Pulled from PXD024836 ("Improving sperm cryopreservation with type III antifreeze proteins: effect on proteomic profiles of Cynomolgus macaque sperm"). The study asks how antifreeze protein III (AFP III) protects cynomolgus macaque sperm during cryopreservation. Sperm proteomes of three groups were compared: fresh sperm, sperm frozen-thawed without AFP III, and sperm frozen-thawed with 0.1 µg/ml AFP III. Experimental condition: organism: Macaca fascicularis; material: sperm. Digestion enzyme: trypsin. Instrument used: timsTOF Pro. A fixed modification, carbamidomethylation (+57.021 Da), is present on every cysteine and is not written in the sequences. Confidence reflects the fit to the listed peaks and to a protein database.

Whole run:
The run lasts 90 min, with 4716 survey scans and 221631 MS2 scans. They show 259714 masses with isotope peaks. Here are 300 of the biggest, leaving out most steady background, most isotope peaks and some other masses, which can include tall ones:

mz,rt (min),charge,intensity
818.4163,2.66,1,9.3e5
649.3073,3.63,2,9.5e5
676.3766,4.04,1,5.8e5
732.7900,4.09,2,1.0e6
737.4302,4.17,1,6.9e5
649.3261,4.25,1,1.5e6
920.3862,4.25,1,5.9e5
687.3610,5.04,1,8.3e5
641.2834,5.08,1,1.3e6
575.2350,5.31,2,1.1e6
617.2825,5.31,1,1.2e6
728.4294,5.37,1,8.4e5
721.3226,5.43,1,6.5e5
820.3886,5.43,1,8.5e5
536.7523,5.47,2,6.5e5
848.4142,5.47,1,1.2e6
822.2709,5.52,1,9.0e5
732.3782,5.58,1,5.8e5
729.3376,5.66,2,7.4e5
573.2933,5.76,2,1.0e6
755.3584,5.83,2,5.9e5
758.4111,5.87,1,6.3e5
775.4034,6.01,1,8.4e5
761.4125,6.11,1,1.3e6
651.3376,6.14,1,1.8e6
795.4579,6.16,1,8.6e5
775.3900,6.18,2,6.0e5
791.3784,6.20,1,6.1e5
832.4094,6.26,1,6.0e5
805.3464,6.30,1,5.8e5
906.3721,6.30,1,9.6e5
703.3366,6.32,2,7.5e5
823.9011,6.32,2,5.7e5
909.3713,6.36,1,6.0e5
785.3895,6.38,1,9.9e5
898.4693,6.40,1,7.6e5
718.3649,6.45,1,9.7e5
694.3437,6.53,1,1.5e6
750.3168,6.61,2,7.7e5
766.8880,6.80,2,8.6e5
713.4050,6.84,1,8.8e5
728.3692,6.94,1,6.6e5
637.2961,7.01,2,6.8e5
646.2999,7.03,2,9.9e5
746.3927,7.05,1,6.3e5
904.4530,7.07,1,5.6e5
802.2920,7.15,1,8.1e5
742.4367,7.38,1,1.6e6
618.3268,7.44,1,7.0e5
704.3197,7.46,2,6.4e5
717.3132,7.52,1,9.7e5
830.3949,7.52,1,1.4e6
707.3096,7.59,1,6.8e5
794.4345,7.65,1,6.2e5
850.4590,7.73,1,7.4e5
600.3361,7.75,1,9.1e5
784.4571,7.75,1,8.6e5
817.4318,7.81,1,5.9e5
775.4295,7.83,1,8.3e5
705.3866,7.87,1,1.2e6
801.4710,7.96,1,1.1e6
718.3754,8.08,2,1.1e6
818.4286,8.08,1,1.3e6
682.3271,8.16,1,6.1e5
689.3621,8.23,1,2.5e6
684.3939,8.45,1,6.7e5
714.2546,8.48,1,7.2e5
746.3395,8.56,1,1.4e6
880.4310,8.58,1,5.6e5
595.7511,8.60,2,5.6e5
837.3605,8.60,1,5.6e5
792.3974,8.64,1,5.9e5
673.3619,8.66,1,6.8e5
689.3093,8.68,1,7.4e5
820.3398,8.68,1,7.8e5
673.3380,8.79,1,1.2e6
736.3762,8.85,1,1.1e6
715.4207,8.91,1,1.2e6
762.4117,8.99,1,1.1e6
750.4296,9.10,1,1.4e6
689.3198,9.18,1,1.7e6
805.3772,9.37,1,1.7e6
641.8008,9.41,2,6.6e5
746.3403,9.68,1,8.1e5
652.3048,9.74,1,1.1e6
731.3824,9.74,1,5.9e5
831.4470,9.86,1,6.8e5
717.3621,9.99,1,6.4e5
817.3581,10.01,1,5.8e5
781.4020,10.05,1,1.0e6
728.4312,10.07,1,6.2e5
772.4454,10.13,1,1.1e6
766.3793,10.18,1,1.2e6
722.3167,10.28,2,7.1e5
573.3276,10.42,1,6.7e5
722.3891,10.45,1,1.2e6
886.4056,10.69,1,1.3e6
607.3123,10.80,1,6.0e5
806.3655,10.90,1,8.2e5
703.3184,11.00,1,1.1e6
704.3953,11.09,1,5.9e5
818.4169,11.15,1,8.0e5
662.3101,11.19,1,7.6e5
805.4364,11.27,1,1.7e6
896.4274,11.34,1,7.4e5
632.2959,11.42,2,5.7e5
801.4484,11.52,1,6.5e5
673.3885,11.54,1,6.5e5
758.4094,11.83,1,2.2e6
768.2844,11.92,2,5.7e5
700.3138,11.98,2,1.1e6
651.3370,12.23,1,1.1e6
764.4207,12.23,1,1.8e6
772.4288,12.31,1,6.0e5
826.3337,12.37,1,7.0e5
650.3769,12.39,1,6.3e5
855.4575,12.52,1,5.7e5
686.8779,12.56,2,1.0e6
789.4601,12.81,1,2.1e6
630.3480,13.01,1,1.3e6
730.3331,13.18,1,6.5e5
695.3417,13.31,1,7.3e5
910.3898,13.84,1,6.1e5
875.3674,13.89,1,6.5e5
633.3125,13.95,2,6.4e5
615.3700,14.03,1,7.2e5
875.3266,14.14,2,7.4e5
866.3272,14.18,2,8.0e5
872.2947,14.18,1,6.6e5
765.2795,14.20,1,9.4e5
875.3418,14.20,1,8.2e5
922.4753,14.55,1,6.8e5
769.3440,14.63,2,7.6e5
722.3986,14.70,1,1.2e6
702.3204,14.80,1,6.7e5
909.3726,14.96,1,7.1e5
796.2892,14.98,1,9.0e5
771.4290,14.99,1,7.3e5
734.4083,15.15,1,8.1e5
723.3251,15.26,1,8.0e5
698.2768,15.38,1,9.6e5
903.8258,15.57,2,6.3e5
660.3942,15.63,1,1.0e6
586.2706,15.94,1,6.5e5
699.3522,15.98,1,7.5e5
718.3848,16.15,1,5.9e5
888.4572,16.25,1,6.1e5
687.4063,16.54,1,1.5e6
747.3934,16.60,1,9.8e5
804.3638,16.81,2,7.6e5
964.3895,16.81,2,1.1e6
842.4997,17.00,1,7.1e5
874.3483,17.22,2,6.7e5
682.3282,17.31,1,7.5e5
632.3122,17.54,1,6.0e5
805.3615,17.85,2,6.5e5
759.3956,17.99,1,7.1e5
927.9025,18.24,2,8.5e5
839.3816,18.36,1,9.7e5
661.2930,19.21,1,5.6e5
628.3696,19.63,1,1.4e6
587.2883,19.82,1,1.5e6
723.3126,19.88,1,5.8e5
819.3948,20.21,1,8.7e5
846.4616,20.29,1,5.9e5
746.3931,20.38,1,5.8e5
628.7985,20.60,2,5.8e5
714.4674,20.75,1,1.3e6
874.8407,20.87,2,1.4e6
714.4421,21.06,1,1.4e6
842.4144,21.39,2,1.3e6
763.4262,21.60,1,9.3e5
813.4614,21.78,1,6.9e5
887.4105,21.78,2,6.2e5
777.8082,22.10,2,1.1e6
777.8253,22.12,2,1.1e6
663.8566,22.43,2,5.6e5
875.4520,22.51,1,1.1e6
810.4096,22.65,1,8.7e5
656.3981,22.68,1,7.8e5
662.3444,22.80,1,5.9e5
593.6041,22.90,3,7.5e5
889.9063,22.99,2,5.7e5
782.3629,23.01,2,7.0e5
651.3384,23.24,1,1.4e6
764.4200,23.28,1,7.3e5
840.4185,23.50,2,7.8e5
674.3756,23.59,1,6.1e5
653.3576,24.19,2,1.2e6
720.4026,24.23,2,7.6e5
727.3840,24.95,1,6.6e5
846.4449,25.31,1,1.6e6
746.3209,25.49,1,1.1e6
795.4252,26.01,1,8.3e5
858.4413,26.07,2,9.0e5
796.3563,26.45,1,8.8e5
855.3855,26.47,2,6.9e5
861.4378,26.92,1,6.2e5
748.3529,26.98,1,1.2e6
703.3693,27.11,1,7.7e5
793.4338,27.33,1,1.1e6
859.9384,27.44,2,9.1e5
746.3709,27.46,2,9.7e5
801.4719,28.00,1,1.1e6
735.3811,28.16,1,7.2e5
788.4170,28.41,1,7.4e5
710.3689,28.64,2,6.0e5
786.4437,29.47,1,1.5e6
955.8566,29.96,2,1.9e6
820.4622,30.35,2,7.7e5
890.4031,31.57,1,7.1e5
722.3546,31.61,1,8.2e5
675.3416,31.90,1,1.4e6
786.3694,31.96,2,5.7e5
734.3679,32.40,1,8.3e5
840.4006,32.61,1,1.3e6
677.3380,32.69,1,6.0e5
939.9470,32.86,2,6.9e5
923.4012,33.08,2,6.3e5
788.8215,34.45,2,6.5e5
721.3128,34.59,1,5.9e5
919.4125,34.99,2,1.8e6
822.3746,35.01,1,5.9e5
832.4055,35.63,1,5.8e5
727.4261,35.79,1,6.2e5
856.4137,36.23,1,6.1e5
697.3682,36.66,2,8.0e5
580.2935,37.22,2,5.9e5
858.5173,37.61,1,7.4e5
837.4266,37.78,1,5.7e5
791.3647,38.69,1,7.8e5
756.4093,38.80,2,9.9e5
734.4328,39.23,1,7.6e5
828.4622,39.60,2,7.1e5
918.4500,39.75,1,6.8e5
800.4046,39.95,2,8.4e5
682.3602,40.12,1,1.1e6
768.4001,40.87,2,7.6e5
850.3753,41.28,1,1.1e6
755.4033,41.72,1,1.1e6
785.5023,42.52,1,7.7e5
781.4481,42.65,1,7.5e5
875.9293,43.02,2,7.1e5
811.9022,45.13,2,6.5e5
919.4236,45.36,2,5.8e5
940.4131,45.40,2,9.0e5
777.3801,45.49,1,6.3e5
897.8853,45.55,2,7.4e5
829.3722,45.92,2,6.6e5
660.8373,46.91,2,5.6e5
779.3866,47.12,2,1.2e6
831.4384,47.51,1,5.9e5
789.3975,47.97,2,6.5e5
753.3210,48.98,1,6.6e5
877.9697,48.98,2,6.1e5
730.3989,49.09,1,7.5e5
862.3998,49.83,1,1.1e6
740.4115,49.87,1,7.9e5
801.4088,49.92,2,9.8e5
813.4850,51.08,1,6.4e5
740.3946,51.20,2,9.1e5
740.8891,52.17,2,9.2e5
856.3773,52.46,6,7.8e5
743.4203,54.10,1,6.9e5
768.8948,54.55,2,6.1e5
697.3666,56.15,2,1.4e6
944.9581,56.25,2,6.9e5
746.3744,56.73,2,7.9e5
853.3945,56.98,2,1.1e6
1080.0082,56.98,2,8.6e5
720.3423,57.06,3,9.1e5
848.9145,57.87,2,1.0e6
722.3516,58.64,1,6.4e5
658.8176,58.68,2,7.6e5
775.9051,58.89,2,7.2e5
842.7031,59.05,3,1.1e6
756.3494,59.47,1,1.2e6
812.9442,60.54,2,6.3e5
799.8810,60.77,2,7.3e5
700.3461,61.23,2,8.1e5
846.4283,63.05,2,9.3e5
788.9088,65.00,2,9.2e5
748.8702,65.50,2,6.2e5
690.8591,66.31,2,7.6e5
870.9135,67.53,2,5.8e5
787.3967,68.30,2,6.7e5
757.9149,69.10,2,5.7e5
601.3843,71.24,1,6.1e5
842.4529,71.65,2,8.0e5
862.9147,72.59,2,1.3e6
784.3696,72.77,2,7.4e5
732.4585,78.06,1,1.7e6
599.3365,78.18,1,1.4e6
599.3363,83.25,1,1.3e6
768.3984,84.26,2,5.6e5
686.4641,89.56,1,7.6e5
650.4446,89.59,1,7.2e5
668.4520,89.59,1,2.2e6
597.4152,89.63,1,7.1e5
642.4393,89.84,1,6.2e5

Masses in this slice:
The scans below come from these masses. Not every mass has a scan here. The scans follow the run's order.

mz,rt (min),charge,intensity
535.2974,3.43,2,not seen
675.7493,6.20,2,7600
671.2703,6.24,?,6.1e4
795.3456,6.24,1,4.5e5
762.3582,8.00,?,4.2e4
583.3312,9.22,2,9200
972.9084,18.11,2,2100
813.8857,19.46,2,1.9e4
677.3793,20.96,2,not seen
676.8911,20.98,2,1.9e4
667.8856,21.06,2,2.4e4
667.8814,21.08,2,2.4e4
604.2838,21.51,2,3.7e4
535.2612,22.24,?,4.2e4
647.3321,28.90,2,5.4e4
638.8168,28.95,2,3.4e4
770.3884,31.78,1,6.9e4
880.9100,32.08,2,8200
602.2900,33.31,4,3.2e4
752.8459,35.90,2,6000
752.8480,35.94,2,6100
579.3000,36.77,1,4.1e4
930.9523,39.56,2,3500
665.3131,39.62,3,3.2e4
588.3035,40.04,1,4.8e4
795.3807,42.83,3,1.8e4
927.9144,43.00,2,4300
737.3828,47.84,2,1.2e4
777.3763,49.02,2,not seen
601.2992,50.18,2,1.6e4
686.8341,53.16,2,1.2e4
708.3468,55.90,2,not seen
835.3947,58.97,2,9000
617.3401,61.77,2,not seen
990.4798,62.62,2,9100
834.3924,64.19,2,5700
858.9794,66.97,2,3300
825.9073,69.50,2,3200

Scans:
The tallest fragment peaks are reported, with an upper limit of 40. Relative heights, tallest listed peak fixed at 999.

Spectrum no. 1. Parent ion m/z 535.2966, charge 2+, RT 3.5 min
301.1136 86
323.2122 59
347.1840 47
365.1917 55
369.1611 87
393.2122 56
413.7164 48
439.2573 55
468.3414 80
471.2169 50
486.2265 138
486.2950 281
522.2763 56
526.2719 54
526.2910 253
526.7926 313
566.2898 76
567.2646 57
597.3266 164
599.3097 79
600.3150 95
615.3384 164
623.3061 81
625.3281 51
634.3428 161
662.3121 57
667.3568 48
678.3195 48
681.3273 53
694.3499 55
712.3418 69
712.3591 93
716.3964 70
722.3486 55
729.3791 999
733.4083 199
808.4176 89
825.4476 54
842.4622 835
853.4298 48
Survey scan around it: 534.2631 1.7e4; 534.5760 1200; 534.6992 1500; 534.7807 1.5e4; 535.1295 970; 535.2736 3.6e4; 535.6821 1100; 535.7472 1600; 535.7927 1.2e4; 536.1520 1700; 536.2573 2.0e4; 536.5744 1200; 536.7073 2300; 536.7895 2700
Interpreted peaks: 486.2950 y5; 615.3384 y6 +E; 729.3791 y7 +N; 365.1917 y7^2; 842.4622 y8 +I; 413.7164 b8^2; 597.3266 y6-18; 712.3591 y7-17; 566.2898 b5-18; 567.2646 b5-17; 623.3061 b6-18; 808.4176 b8-18; 526.2910 parent-18^2; 526.7926 parent-18^2 iso1
Proposed peptides: {"QVINEGGKPK": "99%"}

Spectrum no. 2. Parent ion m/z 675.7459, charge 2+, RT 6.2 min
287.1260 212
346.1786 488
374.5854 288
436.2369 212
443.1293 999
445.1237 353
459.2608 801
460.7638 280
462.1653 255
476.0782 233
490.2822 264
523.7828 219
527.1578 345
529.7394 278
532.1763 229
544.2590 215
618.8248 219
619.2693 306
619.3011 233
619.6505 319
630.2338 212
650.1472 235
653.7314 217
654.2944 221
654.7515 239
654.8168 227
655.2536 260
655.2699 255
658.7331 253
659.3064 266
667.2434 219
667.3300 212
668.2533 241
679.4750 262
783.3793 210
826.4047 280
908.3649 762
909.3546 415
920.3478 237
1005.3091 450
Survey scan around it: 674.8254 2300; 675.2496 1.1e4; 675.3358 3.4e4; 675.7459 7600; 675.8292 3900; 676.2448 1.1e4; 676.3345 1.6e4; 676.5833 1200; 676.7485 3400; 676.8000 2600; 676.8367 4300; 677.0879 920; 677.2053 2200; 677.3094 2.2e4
Interpreted peaks: 346.1786 y4; 459.2608 y5 +L; 908.3649 y8 +CEC; 443.1293 b4; 1005.3091 b8
Proposed peptides: {"QGCD(-h2o)CECLGGGR": "40%"}

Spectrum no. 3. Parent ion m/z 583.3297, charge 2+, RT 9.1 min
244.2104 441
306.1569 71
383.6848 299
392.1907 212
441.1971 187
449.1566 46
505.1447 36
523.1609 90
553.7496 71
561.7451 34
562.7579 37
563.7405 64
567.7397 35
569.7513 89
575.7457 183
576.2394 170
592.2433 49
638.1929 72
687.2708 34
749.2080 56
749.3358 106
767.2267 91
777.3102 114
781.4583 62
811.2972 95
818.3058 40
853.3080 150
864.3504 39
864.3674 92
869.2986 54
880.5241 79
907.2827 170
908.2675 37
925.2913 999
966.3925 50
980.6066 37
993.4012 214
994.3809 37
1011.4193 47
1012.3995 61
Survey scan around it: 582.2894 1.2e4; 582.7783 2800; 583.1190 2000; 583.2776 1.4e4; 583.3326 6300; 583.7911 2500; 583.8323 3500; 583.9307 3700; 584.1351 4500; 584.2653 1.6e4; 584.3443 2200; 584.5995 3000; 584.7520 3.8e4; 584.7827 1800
Interpreted peaks: 781.4583 y7; 880.5241 y8 +V
Proposed peptides: {"DAVVGRPPQVK": "60%"}

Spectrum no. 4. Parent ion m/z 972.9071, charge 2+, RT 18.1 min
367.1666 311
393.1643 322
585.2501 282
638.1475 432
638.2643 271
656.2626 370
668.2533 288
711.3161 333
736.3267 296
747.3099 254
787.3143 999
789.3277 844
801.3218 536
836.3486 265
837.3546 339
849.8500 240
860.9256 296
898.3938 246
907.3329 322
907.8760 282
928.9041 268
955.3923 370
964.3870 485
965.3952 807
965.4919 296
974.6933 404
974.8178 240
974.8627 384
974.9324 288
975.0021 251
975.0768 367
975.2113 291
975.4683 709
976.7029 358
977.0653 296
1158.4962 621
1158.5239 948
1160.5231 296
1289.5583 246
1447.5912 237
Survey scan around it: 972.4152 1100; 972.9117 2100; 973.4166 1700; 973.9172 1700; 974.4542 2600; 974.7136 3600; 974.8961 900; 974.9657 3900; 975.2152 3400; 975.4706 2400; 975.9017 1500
Interpreted peaks: 1158.5239 y10; 836.3486 y15^2; 585.2501 b5; 787.3143 b7 +AM; 1289.5583 b11; 393.1643 b3-18; 638.2643 b6-18; 801.3218 b14-18^2
Proposed peptides: {"CIHSSAMPQNYQDSLGH": "60%"}

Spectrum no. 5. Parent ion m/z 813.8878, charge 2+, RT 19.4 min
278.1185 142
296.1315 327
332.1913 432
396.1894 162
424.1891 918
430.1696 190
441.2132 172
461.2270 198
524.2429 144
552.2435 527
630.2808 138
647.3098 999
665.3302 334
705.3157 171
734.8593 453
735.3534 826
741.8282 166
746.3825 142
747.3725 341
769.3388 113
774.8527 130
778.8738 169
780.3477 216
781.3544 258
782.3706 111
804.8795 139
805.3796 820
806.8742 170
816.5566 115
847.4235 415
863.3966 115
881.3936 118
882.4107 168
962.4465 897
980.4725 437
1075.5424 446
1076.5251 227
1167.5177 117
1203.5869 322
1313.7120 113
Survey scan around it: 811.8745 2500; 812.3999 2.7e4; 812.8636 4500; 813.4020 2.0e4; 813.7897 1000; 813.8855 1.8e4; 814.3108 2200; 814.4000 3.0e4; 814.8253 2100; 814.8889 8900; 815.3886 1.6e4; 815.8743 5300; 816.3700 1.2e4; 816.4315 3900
Interpreted peaks: 332.1913 y3 +NAK; 461.2270 y4 +E; 647.3098 y5 +W; 746.3825 y6 +V; 847.4235 y7 +T; 962.4465 y8 +D; 1075.5424 y9 +L; 1203.5869 y10 +Q; 734.8593 y12^2 +HQ; 296.1315 b3 +ASH; 424.1891 b4 +Q; 552.2435 b5 +Q; 665.3302 b6 +L; 780.3477 b7 +D; 881.3936 b8 +T; 441.2132 b8^2; 980.4725 b9 +V; 705.3157 b12^2 +WEN; 630.2808 y5-17; 278.1185 b3-18; 863.3966 b8-18; 804.8795 parent-18^2; 805.3796 parent-17^2; 430.1696 internal-WEN
Proposed peptides: {"ASHQQLDTVWENAK": "99%"}

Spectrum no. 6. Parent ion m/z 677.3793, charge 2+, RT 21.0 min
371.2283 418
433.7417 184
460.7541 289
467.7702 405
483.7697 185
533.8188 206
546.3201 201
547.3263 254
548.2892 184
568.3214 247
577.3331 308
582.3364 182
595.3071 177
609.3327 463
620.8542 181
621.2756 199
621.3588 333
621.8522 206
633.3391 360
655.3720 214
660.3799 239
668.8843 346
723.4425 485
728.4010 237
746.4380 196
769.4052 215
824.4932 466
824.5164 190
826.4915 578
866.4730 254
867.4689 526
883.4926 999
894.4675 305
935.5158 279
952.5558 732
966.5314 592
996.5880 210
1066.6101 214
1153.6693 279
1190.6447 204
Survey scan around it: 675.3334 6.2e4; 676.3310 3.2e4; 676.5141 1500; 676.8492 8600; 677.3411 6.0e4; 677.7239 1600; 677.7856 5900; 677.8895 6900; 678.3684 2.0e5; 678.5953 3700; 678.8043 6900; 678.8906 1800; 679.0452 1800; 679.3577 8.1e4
Interpreted peaks: 723.4425 y6; 824.4932 y7 +T; 1066.6101 y9 +LQ(deam); 533.8188 y9^2; 1153.6693 y10 +S; 577.3331 y10^2; 620.8542 y11^2 +S; 867.4689 b8; 966.5314 b9 +V; 483.7697 b9^2; 371.2283 y3-17; 935.5158 y8-18; 568.3214 y10-18^2; 1190.6447 b11-17; 668.8843 parent-17^2
Proposed peptides: {"LSSLQ(deam)THVVQLK": "45%"}

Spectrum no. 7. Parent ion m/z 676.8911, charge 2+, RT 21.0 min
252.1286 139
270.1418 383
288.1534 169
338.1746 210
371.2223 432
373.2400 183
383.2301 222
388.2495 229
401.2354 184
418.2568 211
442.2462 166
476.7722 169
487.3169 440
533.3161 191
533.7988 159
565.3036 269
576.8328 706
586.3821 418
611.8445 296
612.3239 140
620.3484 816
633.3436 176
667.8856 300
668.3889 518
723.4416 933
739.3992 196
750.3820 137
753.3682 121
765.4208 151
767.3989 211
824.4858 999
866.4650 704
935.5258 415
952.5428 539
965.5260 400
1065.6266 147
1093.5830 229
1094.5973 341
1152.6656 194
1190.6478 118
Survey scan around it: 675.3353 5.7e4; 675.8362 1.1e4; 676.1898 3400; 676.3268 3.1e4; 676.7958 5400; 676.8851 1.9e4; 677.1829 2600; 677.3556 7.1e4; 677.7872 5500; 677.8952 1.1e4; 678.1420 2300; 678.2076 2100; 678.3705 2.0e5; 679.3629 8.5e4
Interpreted peaks: 388.2495 y3 +QLK; 487.3169 y4 +V; 586.3821 y5 +V; 723.4416 y6 +H; 824.4858 y7 +T; 952.5428 y8 +Q; 476.7722 y8^2; 1065.6266 y9 +L; 533.3161 y9^2; 1152.6656 y10 +S; 576.8328 y10^2; 620.3484 y11^2 +S; 288.1534 b3 +LSS; 401.2354 b4 +L; 767.3989 b7 +QTH; 866.4650 b8 +V; 965.5260 b9 +V; 1093.5830 b10 +Q; 371.2223 y3-17; 935.5258 y8-17; 270.1418 b3-18; 612.3239 b6-18; 373.2400 a4; 739.3992 a7; 667.8856 parent-18^2; 338.1746 internal-THV
Proposed peptides: {"LSSLQTHVVQLK": "99%"}

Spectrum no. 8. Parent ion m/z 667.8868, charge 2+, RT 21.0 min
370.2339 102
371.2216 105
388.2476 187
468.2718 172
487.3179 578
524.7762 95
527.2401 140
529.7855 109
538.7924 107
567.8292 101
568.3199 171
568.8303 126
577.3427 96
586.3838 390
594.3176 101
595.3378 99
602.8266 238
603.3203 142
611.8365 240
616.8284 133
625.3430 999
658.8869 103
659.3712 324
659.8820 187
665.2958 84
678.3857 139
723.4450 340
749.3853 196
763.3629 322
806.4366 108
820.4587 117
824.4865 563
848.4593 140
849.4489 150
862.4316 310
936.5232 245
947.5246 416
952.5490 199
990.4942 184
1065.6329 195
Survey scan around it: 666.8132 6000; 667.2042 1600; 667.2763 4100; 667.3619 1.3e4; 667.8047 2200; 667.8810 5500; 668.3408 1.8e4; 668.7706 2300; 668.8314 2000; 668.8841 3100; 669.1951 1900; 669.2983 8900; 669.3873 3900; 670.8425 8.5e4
Compared with scan 7, this peptide measures about 18.01 Da lighter. Recurring here: scan 7's y3, y4, y5, y6, y7, y8 and y9. Moved by the same mass, divided by the ion's charge: scan 7's b7 to 749.3853, b8 to 848.4593, b9 to 947.5246, y10^2 to 567.8292.
Interpreted peaks: 388.2476 y3 +QLK; 487.3179 y4 +V; 586.3838 y5 +V; 723.4450 y6 +H; 824.4865 y7 +T; 952.5490 y8 +Q; 1065.6329 y9 +L; 567.8292 y10^2 +S(-h2o); 749.3853 b7; 848.4593 b8 +V; 947.5246 b9 +V; 371.2216 y3-17; 468.2718 y8-17^2; 602.8266 y11-17^2; 594.3176 b6-18; 529.7855 b10-17^2; 820.4587 a8; 658.8869 parent-18^2; 659.3712 parent-17^2
Proposed peptides: {"LSS(-h2o)LQTHVVQLK": "85%"}

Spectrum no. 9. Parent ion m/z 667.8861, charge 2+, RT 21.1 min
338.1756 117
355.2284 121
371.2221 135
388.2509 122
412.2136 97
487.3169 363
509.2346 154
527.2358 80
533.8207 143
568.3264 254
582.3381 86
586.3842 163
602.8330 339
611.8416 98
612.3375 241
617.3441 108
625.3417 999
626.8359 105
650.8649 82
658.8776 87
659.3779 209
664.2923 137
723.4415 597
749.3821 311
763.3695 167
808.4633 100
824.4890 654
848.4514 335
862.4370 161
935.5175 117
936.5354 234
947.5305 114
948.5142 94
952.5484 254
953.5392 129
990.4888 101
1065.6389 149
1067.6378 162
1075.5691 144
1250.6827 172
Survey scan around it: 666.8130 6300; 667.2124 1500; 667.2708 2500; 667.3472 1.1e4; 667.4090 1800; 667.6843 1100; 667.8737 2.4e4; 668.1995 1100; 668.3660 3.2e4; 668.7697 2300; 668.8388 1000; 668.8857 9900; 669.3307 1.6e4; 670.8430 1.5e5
Interpreted peaks: 388.2509 y3 +QLK; 487.3169 y4 +V; 586.3842 y5 +V; 723.4415 y6 +H; 824.4890 y7 +T; 952.5484 y8 +Q; 1065.6389 y9 +L; 612.3375 b6; 749.3821 b7 +H; 848.4514 b8 +V; 947.5305 b9 +V; 1075.5691 b10 +Q; 371.2221 y3-17; 935.5175 y8-17; 568.3264 y10-17^2; 602.8330 y11-17^2; 658.8776 parent-18^2; 659.3779 parent-17^2; 338.1756 internal-THV
Proposed peptides: {"LS(-h2o)SLQTHVVQLK": "45%", "LSS(-h2o)LQTHVVQLK": "45%"}

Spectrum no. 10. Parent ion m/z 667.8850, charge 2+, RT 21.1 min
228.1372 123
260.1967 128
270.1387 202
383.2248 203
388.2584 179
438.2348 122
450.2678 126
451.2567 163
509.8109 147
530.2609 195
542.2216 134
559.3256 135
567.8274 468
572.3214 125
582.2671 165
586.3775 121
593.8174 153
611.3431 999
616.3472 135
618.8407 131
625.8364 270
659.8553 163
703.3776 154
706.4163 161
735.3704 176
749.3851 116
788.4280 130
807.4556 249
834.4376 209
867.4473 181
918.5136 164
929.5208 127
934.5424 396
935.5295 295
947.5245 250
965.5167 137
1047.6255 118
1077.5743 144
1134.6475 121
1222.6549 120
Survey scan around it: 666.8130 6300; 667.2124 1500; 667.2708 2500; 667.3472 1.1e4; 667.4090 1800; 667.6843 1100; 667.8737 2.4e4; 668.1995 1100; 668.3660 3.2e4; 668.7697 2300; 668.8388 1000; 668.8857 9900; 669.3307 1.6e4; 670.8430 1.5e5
Same precursor as scan 8 and at about the same time. A modification may sit on another residue here, which would move the fragments between the two sites. The peaks in common include that scan's b7, b9, y5 and y10^2.
Interpreted peaks: 260.1967 y2 +LK; 388.2584 y3 +Q; 586.3775 y5 +VV; 934.5424 y8 +QT(-h2o)H; 1047.6255 y9 +L; 1134.6475 y10 +S; 567.8274 y10^2; 611.3431 y11^2 +S; 749.3851 b7; 947.5245 b9 +VV; 706.4163 y6-17; 559.3256 y10-17^2; 270.1387 b3-18; 383.2248 b4-18; 929.5208 b9-18
Proposed peptides: {"LSSLQT(-h2o)HVVQLK": "80%"}

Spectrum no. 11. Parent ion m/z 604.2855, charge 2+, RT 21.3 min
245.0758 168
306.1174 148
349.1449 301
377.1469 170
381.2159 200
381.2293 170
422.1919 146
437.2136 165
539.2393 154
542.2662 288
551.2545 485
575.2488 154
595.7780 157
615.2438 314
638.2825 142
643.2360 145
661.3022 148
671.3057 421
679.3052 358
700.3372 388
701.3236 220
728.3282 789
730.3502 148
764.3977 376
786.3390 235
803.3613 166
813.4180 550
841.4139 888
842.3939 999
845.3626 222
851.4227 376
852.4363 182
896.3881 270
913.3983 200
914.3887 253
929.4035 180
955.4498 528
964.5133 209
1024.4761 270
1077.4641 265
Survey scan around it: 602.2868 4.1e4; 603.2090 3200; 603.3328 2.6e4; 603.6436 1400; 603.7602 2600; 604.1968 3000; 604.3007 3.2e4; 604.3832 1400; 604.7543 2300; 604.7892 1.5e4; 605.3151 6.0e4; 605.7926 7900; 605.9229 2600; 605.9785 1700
Interpreted peaks: 803.3613 y7; 542.2662 b4; 671.3057 b5 +E; 728.3282 b6 +G; 841.4139 b7 +I; 955.4498 b8 +N; 349.1449 y3-18; 786.3390 y7-17; 913.3983 y8-18; 914.3887 y8-17; 1077.4641 y9-17; 1024.4761 b9-18; 700.3372 a6; 813.4180 a7; 595.7780 parent-17^2
Proposed peptides: {"IYQHEGINSF": "99%"}

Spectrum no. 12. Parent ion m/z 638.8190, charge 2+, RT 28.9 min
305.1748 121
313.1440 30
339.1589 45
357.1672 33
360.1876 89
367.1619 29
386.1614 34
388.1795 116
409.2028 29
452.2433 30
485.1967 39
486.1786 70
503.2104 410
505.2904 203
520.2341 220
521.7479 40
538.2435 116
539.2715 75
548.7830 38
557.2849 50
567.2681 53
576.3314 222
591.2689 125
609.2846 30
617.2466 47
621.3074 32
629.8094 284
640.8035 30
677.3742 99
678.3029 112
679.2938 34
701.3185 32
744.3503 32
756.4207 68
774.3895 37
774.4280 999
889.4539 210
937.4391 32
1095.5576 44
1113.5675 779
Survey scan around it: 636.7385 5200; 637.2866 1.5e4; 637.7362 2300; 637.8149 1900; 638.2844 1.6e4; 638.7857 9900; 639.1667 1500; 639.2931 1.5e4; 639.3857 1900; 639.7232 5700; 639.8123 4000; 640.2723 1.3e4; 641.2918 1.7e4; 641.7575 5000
Interpreted peaks: 305.1748 y3 +SAK; 505.2904 y5 +SI; 576.3314 y6 +A; 677.3742 y7 +T; 774.4280 y8 +P; 889.4539 y9 +D; 1113.5675 y11 +Q(-nh3)L; 557.2849 y11^2; 388.1795 b3 +YQ(-nh3)L; 503.2104 b4 +D; 701.3185 b6 +PT; 756.4207 y8-18; 1095.5576 y11-18; 548.7830 y11-17^2; 485.1967 b4-18; 486.1786 b4-17; 360.1876 a3; 629.8094 parent-18^2
Proposed peptides: {"YQ(-nh3)LDPTASISAK": "75%"}

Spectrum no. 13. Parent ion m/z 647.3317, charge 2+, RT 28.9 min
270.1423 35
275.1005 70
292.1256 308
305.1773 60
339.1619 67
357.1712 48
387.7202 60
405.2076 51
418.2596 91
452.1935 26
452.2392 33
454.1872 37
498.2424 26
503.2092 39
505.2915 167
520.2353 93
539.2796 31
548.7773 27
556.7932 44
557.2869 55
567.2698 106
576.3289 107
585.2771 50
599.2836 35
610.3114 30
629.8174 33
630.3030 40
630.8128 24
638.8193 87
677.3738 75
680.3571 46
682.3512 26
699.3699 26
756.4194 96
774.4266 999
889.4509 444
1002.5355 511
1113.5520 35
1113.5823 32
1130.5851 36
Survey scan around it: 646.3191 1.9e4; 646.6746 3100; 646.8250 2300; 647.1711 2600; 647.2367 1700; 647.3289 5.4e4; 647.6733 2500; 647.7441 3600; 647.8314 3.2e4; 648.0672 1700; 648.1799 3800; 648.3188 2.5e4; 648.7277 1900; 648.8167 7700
Interpreted peaks: 305.1773 y3 +SAK; 418.2596 y4 +I; 505.2915 y5 +S; 576.3289 y6 +A; 677.3738 y7 +T; 774.4266 y8 +P; 387.7202 y8^2; 889.4509 y9 +D; 1002.5355 y10 +L; 1130.5851 y11 +Q; 292.1256 b2 +YQ; 405.2076 b3 +L; 520.2353 b4 +D; 756.4194 y8-18; 1113.5520 y11-17; 556.7932 y11-18^2; 557.2869 y11-17^2; 275.1005 b2-17; 503.2092 b4-17; 638.8193 parent-17^2; 270.1423 internal-PTA; 357.1712 internal-QLD
Proposed peptides: {"YQLDPTASISAK": "99%"}

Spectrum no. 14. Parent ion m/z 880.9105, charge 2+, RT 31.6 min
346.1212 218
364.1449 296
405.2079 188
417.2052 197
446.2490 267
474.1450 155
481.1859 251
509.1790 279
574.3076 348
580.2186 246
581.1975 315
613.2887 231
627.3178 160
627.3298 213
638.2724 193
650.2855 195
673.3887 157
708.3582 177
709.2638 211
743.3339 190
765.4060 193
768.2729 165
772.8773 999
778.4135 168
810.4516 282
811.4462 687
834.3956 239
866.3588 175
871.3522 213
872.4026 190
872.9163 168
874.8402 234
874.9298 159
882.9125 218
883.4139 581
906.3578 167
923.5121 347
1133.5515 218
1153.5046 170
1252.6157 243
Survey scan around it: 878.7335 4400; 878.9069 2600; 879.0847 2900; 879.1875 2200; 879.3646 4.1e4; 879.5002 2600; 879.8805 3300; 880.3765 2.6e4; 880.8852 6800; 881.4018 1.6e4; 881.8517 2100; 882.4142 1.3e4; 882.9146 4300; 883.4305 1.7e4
Interpreted peaks: 574.3076 y5; 673.3887 y6 +V; 810.4516 y7 +H; 923.5121 y8 +L; 708.3582 y12^2; 772.8773 y13^2 +E; 346.1212 b3 +SEE; 509.1790 b4 +Y; 580.2186 b5 +A; 709.2638 b6 +E; 872.4026 parent-17^2; 364.1449 internal-EYA
Proposed peptides: {"SEEYAEQ(deam)LHVQLADK": "98%"}

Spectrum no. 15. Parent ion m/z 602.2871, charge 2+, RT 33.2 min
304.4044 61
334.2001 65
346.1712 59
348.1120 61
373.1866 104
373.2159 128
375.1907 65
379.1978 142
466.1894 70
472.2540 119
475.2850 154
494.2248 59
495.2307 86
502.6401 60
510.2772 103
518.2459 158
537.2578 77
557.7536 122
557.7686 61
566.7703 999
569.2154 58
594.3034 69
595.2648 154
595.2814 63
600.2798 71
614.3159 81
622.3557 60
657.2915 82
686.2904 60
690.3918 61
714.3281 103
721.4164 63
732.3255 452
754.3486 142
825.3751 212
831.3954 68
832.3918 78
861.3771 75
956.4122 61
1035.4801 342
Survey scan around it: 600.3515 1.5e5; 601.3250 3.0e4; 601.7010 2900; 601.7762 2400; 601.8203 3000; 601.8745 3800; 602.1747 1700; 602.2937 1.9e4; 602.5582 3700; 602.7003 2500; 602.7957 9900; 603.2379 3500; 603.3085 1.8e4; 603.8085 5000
Interpreted peaks: 379.1978 y3 +MTK; 494.2248 y4 +D; 595.2814 y5 +T; 732.3255 y6 +H; 831.3954 y7 +V; 1035.4801 y9 +GF; 518.2459 y9^2; 566.7703 y10^2 +P; 373.1866 b4; 472.2540 b5 +V; 825.3751 b8 +HTD; 956.4122 b9 +M; 714.3281 y6-18; 557.7686 y10-18^2
Proposed peptides: {"APGFVHTDMTK": "99%"}

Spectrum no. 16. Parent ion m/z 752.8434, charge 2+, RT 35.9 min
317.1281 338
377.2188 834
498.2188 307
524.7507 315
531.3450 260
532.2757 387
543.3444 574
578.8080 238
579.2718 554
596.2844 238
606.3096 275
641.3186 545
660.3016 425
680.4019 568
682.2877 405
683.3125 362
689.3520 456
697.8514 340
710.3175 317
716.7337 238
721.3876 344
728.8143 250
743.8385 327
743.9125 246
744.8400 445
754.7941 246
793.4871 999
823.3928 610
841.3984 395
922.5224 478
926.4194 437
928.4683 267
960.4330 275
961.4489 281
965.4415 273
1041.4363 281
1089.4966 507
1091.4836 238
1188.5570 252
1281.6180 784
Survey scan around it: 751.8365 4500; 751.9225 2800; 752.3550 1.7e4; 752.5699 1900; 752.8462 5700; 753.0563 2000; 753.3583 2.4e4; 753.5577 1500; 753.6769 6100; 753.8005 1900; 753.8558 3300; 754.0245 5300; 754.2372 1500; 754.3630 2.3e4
Interpreted peaks: 377.2188 y3 +VMK; 579.2718 y5 +DS; 710.3175 y6 +M; 823.3928 y7 +L; 1089.4966 y9 +EH; 1188.5570 y10 +V; 660.3016 y11^2 +M; 317.1281 b3 +GQM; 682.2877 b6 +VEH; 926.4194 b8 +LM; 1041.4363 b9 +D; 743.8385 parent-18^2
Proposed peptides: {"GQMVEHLMDSVMK": "99%"}

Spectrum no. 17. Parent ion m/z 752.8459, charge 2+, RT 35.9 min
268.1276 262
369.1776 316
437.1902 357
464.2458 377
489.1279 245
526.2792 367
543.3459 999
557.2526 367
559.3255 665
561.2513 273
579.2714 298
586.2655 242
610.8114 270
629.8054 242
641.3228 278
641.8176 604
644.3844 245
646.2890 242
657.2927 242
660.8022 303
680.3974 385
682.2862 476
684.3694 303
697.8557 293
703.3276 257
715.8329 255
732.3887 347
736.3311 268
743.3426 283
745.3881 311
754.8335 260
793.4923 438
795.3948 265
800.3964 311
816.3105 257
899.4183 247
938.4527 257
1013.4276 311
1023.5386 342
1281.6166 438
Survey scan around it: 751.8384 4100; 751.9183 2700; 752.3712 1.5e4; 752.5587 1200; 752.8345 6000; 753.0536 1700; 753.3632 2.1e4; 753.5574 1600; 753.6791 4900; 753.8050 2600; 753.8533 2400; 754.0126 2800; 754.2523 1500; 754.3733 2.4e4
Interpreted peaks: 464.2458 y4; 579.2714 y5 +D; 682.2862 b6; 795.3948 b7 +L; 715.8329 y12-17^2
Proposed peptides: {"GQMVEHLMDSVMK": "40%"}

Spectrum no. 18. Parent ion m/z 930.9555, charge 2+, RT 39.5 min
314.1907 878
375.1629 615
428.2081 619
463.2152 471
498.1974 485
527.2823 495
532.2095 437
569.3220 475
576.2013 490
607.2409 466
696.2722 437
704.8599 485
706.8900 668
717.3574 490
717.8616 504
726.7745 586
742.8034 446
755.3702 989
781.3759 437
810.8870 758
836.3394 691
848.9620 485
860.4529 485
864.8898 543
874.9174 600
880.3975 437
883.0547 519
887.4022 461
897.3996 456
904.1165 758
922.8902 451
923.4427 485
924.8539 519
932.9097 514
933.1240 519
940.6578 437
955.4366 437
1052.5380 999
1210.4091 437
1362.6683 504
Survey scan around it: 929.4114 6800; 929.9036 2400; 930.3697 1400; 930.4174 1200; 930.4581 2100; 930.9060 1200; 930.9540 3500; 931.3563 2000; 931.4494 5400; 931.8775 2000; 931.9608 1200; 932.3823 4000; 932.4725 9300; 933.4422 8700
Interpreted peaks: 755.3702 y6; 1052.5380 y9 +SPI; 1362.6683 y11 +YF; 717.3574 y12^2 +A; 428.2081 b4; 717.8616 y12^2 iso1
Proposed peptides: {"IQADAYFSPIHSQLDR": "90%"}

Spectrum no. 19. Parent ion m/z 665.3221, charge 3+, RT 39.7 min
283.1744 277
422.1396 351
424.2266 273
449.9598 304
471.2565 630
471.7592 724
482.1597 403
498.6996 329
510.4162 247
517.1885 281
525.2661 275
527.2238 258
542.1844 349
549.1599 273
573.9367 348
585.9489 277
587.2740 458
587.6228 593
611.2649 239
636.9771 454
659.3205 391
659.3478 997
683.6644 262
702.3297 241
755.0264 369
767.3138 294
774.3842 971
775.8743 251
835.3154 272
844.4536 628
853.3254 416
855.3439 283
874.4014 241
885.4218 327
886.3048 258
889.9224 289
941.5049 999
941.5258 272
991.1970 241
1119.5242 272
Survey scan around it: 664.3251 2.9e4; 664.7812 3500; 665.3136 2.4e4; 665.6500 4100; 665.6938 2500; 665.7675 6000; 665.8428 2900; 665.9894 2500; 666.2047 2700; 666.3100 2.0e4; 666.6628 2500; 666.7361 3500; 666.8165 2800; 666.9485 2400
Interpreted peaks: 844.4536 y7; 941.5049 y8 +P; 471.2565 y8^2; 774.3842 y14^2; 853.3254 b8; 835.3154 b8-18; 283.1744 internal-PGK; 471.7592 y8^2 iso1
Proposed peptides: {"SFT(-h2o)ETMSSLSPGKPWQTK": "15%", "S(-h2o)FTETMSSLSPGKPWQTK": "10%", "SFTE(-h2o)TMSSLSPGKPWQTK": "10%"}

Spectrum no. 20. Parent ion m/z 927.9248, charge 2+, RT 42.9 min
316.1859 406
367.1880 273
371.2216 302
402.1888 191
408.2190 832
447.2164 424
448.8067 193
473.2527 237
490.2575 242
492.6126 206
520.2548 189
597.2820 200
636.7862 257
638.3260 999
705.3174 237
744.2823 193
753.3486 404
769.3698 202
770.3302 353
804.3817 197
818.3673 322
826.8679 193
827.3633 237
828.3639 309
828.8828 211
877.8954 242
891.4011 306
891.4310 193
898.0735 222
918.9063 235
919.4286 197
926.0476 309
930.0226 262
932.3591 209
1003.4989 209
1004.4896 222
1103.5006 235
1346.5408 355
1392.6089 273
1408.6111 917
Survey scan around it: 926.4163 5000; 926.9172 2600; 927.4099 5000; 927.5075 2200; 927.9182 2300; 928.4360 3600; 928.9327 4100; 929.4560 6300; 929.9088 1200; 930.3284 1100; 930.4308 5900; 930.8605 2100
Interpreted peaks: 408.2190 y3 +FNK; 638.3260 y5 +MV; 753.3486 y6 +D; 1003.4989 y8 +LH; 1408.6111 y12; 770.3302 y13^2 +M; 826.8679 y14^2 +L; 316.1859 b3 +TTL; 447.2164 b4 +M; 490.2575 y4-17; 818.3673 y14-17^2; 918.9063 parent-18^2; 827.3633 y14^2 iso1
Proposed peptides: {"TTLMASSCLHDMVFNK": "90%"}

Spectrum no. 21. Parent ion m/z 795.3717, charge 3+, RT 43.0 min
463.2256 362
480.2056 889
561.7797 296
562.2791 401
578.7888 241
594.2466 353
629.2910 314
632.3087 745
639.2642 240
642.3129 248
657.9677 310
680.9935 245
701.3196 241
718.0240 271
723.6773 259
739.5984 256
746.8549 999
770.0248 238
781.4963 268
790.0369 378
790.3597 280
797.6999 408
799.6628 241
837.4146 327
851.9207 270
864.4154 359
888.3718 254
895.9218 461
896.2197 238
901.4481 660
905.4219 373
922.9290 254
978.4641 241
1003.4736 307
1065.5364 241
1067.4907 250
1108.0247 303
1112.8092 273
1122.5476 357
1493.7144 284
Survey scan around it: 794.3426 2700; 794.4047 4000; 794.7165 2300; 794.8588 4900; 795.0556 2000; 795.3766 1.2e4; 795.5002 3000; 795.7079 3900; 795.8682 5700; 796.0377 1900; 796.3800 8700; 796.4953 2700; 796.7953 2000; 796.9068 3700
Interpreted peaks: 463.2256 y4; 1065.5364 y10; 1122.5476 y11 +G; 561.7797 y11^2; 746.8549 y15^2; 895.9218 y18^2 +AQV; 1003.4736 y20^2 +TN; 480.2056 b4; 594.2466 b5 +N; 632.3087 y13-17^2; 851.9207 y17-17^2; 562.2791 y11^2 iso1
Proposed peptides: {"TYNTNAQVPDSAGT(-h2o)ATAYLCGVK": "20%", "TYNTNAQVPDSAGTAT(-h2o)AYLCGVK": "20%"}

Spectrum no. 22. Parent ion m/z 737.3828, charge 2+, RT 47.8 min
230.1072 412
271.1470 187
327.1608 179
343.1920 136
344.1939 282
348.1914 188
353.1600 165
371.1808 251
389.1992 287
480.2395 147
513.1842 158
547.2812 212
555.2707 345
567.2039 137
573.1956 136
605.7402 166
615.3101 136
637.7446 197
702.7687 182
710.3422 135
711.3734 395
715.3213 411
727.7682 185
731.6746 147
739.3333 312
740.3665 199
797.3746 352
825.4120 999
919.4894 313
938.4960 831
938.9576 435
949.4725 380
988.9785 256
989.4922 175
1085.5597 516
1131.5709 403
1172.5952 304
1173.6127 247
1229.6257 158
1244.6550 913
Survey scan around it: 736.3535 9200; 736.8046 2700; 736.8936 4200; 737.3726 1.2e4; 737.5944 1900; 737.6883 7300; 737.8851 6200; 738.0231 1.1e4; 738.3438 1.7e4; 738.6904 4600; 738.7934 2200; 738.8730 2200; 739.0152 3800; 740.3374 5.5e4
Interpreted peaks: 343.1920 y3 +LPN; 555.2707 y5 +PD; 711.3734 y6 +R; 825.4120 y7 +N; 938.4960 y8 +L; 1085.5597 y9 +F; 1172.5952 y10 +S; 389.1992 b4; 919.4894 b8; 1131.5709 b10 +PD; 1244.6550 b11 +L; 271.1470 internal-NR
Proposed peptides: {"TSLSFLNRPDLPN": "99%"}

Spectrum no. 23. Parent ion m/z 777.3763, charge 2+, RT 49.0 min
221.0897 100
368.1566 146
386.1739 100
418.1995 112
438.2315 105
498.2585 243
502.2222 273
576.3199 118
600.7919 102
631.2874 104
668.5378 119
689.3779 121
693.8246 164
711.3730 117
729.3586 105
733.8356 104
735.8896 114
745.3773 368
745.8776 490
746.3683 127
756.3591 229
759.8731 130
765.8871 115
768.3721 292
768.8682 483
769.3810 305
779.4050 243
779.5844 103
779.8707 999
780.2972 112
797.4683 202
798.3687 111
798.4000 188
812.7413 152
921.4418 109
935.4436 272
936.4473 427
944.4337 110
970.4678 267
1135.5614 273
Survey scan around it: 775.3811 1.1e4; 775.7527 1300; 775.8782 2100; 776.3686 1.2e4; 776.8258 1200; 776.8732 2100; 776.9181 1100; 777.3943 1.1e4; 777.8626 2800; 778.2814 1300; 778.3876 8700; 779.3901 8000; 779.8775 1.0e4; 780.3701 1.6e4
Interpreted peaks: 711.3730 y6; 798.4000 y7 +S; 935.4436 y8 +H; 1135.5614 y10 +TV; 756.3591 b7; 502.2222 b5-18; 631.2874 b12-18^2; 745.3773 parent-64^2; 768.3721 parent-18^2; 768.8682 parent-17^2; 745.8776 parent-64^2 iso1
Proposed peptides: {"GLM(ox)TTVHSYTATQK": "60%"}

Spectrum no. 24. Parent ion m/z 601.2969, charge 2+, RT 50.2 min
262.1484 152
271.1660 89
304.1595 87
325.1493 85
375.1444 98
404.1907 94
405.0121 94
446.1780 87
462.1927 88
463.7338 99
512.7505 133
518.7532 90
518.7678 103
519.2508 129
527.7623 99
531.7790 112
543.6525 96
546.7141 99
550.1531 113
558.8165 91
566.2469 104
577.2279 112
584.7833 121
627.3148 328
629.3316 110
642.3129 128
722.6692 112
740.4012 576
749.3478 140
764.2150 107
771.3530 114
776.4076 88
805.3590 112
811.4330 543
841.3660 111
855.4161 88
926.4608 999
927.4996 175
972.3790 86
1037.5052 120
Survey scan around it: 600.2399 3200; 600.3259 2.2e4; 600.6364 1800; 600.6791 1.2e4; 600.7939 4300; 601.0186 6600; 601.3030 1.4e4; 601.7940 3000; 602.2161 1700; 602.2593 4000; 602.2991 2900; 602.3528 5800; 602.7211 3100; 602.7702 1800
Interpreted peaks: 262.1484 y2 +SR; 627.3148 y5 +EHV; 740.4012 y6 +I; 811.4330 y7 +A; 926.4608 y8 +D; 463.7338 y8^2; 527.7623 y9^2 +Q; 462.1927 b4; 518.7532 y9-18^2; 519.2508 y9-17^2
Proposed peptides: {"FQDAIEHVSR": "99%"}

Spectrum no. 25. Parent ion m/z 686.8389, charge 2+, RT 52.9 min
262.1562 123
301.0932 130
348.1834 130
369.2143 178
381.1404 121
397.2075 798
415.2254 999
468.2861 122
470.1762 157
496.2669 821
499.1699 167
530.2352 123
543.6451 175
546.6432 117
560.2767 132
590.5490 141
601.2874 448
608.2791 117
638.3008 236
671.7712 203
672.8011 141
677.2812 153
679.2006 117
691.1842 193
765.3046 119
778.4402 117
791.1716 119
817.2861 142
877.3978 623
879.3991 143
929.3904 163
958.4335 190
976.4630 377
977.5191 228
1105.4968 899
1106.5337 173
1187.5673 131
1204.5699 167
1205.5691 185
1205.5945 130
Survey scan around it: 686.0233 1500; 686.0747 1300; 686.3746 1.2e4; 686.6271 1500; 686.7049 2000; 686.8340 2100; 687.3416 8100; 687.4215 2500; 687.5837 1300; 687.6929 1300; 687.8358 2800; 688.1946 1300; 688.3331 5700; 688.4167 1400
Interpreted peaks: 415.2254 y4; 601.2874 y6 +GE; 877.3978 y8 +FE; 976.4630 y9 +V; 1105.4968 y10 +E; 1204.5699 y11 +V; 638.3008 y12^2 +A; 397.2075 b4; 496.2669 b5 +V; 958.4335 b9; 1205.5691 y11 iso1
Proposed peptides: {"PAVEVFEGEPGNK": "99%"}

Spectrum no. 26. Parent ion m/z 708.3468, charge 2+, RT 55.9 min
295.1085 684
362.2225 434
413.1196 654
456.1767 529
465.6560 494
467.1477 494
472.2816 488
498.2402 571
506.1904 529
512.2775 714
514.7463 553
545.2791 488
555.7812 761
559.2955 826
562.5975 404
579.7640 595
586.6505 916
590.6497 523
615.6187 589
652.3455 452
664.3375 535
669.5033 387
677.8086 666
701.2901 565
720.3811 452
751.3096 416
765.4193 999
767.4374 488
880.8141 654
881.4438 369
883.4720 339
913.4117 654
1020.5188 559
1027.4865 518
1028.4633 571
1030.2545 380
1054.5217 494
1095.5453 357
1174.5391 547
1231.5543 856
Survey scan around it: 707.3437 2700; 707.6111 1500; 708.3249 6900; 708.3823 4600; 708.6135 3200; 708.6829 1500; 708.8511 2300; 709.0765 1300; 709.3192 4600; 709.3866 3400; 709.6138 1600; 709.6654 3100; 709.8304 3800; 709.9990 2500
Interpreted peaks: 652.3455 y5; 765.4193 y6 +L; 1027.4865 y8 +M(ox)D; 1174.5391 y9 +F; 1231.5543 y10 +G
Proposed peptides: {"ALGFM(ox)DLSQYVR": "90%"}

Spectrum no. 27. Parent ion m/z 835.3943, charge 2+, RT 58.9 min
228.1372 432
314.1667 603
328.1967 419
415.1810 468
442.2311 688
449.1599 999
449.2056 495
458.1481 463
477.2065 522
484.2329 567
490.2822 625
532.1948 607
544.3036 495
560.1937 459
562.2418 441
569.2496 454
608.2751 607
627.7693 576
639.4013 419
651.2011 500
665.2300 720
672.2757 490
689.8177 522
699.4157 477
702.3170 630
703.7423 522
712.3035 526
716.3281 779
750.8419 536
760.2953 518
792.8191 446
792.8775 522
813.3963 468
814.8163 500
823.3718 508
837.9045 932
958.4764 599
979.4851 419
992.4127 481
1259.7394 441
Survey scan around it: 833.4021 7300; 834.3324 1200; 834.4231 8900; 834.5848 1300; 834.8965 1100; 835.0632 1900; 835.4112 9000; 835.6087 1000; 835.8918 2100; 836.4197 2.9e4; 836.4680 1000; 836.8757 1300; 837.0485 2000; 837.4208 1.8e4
Interpreted peaks: 449.1599 b4; 562.2418 b5 +I; 992.4127 b9
Proposed peptides: {"FEGDIESVDLAEFAK": "25%"}

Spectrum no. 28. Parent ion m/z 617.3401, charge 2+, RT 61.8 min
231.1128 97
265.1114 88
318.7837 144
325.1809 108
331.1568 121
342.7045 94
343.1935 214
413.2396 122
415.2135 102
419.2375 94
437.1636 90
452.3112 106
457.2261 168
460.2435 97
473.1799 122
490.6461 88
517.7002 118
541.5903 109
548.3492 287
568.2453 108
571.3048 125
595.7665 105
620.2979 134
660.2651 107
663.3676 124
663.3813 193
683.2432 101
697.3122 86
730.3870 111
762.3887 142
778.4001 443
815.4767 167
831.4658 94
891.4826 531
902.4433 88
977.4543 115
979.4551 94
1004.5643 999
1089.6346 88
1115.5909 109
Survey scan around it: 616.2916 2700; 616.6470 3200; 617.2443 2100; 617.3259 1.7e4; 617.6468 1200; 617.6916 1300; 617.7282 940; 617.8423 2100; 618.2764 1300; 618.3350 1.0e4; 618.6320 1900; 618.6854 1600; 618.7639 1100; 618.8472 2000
Interpreted peaks: 548.3492 y4; 663.3813 y5 +D; 778.4001 y6 +D; 891.4826 y7 +L; 1004.5643 y8 +L; 343.1935 b3 +TQL; 571.3048 b5 +LD; 1115.5909 y9-17; 325.1809 b3-18; 457.2261 internal-LLDD
Proposed peptides: {"TQLLDDIFIR": "99%"}

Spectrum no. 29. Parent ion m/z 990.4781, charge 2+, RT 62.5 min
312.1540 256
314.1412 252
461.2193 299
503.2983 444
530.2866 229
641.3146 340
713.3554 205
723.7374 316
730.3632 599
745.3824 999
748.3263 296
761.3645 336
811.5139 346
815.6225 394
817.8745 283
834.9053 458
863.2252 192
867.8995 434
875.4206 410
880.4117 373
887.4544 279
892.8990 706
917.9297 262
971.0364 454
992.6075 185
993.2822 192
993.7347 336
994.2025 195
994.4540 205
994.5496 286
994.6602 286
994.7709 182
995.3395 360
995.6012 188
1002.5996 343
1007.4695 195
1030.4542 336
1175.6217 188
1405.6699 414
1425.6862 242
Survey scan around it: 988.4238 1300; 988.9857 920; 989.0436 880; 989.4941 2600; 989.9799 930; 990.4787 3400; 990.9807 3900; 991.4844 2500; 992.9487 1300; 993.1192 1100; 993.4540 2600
Interpreted peaks: 745.3824 y7; 1007.4695 y9 +FD; 761.3645 y14^2; 834.9053 y15^2 +F; 312.1540 b3 +PVD; 730.3632 b7; 1405.6699 y13-17; 641.3146 b6-18; 880.4117 b16-17^2; 314.1412 internal-NAQ
Proposed peptides: {"PVDFVTADKFDENAQVGK": "45%"}

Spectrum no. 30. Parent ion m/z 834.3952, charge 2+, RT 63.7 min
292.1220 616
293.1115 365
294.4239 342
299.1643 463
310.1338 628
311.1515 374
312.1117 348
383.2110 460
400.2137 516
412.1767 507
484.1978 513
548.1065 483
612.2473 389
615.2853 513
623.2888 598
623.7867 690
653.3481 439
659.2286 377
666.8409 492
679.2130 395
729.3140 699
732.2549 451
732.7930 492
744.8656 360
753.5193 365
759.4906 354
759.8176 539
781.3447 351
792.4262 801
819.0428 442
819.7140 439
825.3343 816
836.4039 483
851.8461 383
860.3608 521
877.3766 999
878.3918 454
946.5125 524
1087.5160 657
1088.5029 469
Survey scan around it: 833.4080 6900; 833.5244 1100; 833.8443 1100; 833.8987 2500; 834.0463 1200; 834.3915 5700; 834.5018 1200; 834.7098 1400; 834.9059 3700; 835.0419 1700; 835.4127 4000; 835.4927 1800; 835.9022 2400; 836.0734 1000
Interpreted peaks: 310.1338 y2 +QY; 877.3766 b8; 1087.5160 b10 +PI; 623.2888 b12^2 +TG; 293.1115 y2-17; 623.7867 b12^2 iso1
Proposed peptides: {"SFDVGHSFPITGIQY": "60%"}

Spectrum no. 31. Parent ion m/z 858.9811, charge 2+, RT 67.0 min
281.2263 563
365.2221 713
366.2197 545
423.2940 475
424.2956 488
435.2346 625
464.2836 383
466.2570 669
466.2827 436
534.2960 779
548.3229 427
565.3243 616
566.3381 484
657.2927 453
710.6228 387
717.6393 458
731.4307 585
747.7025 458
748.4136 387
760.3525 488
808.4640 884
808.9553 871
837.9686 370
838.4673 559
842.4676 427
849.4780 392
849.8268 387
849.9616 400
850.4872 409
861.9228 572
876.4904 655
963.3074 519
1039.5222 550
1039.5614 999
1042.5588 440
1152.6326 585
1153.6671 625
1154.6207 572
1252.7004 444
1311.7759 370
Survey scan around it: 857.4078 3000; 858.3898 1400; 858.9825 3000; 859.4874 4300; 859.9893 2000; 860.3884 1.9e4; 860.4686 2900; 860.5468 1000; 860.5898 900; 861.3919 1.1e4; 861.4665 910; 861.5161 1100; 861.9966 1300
Interpreted peaks: 435.2346 y3 +YPR; 534.2960 y4 +V; 876.4904 y7 +QTL; 1039.5614 y8 +Y; 1152.6326 y9 +I; 731.4307 y12^2 +PIV; 808.4640 y14^2 +PG; 466.2570 b5; 565.3243 b6 +V; 850.4872 parent-17^2; 423.2940 internal-PIVI; 464.2836 internal-PGPIV
Proposed peptides: {"TPGPIVIYQTLVYPR": "99%"}

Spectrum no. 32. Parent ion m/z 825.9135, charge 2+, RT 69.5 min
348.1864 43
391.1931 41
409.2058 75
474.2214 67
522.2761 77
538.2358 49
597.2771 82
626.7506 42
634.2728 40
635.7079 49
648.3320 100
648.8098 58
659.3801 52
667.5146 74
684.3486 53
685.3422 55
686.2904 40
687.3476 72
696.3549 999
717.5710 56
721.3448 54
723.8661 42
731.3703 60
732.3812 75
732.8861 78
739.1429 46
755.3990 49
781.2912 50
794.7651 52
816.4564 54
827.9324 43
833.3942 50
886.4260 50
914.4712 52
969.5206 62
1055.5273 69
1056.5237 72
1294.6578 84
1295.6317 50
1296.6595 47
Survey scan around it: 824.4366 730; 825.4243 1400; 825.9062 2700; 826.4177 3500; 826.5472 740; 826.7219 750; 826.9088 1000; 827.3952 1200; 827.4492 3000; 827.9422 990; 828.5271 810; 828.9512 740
Interpreted peaks: 409.2058 y3 +FDK; 522.2761 y4 +L; 685.3422 y5 +Y; 1055.5273 y9; 1294.6578 y12 +PAA; 696.3549 y13^2 +P; 391.1931 y3-18; 687.3476 y13-18^2; 1056.5237 y9 iso1
Proposed peptides: {"MGAPPAAGLAEYLFDK": "90%"}

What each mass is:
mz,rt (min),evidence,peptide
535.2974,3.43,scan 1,QVINEGGKPK
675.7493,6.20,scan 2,QGCD(-h2o)CECLGGGR (only a guess)
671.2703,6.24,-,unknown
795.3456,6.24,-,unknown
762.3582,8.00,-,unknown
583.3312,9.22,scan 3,DAVVGRPPQVK (uncertain)
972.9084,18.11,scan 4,CIHSSAMPQNYQDSLGH (uncertain)
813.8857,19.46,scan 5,ASHQQLDTVWENAK
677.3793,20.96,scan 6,LSSLQ(deam)THVVQLK (only a guess)
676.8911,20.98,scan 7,LSSLQTHVVQLK
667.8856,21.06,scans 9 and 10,LSSLQT(-h2o)HVVQLK (uncertain)
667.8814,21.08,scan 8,LSS(-h2o)LQTHVVQLK
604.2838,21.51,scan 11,IYQHEGINSF
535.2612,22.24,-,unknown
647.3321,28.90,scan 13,YQLDPTASISAK
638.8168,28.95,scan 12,YQ(-nh3)LDPTASISAK (uncertain)
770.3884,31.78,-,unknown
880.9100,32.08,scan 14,SEEYAEQ(deam)LHVQLADK
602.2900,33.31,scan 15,APGFVHTDMTK
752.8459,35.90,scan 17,GQMVEHLMDSVMK (only a guess)
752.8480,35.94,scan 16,GQMVEHLMDSVMK
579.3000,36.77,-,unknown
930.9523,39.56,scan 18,IQADAYFSPIHSQLDR
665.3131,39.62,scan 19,SFT(-h2o)ETMSSLSPGKPWQTK (only a guess)
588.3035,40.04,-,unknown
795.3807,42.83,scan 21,TYNTNAQVPDSAGT(-h2o)ATAYLCGVK (only a guess)
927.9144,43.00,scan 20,TTLMASSCLHDMVFNK
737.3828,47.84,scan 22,TSLSFLNRPDLPN
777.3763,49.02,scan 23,GLM(ox)TTVHSYTATQK (uncertain)
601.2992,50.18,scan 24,FQDAIEHVSR
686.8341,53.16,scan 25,PAVEVFEGEPGNK
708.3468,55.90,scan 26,ALGFM(ox)DLSQYVR
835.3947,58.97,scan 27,FEGDIESVDLAEFAK (only a guess)
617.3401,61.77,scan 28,TQLLDDIFIR
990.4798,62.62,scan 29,PVDFVTADKFDENAQVGK (only a guess)
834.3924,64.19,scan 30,SFDVGHSFPITGIQY (uncertain)
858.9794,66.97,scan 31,TPGPIVIYQTLVYPR
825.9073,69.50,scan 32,MGAPPAAGLAEYLFDK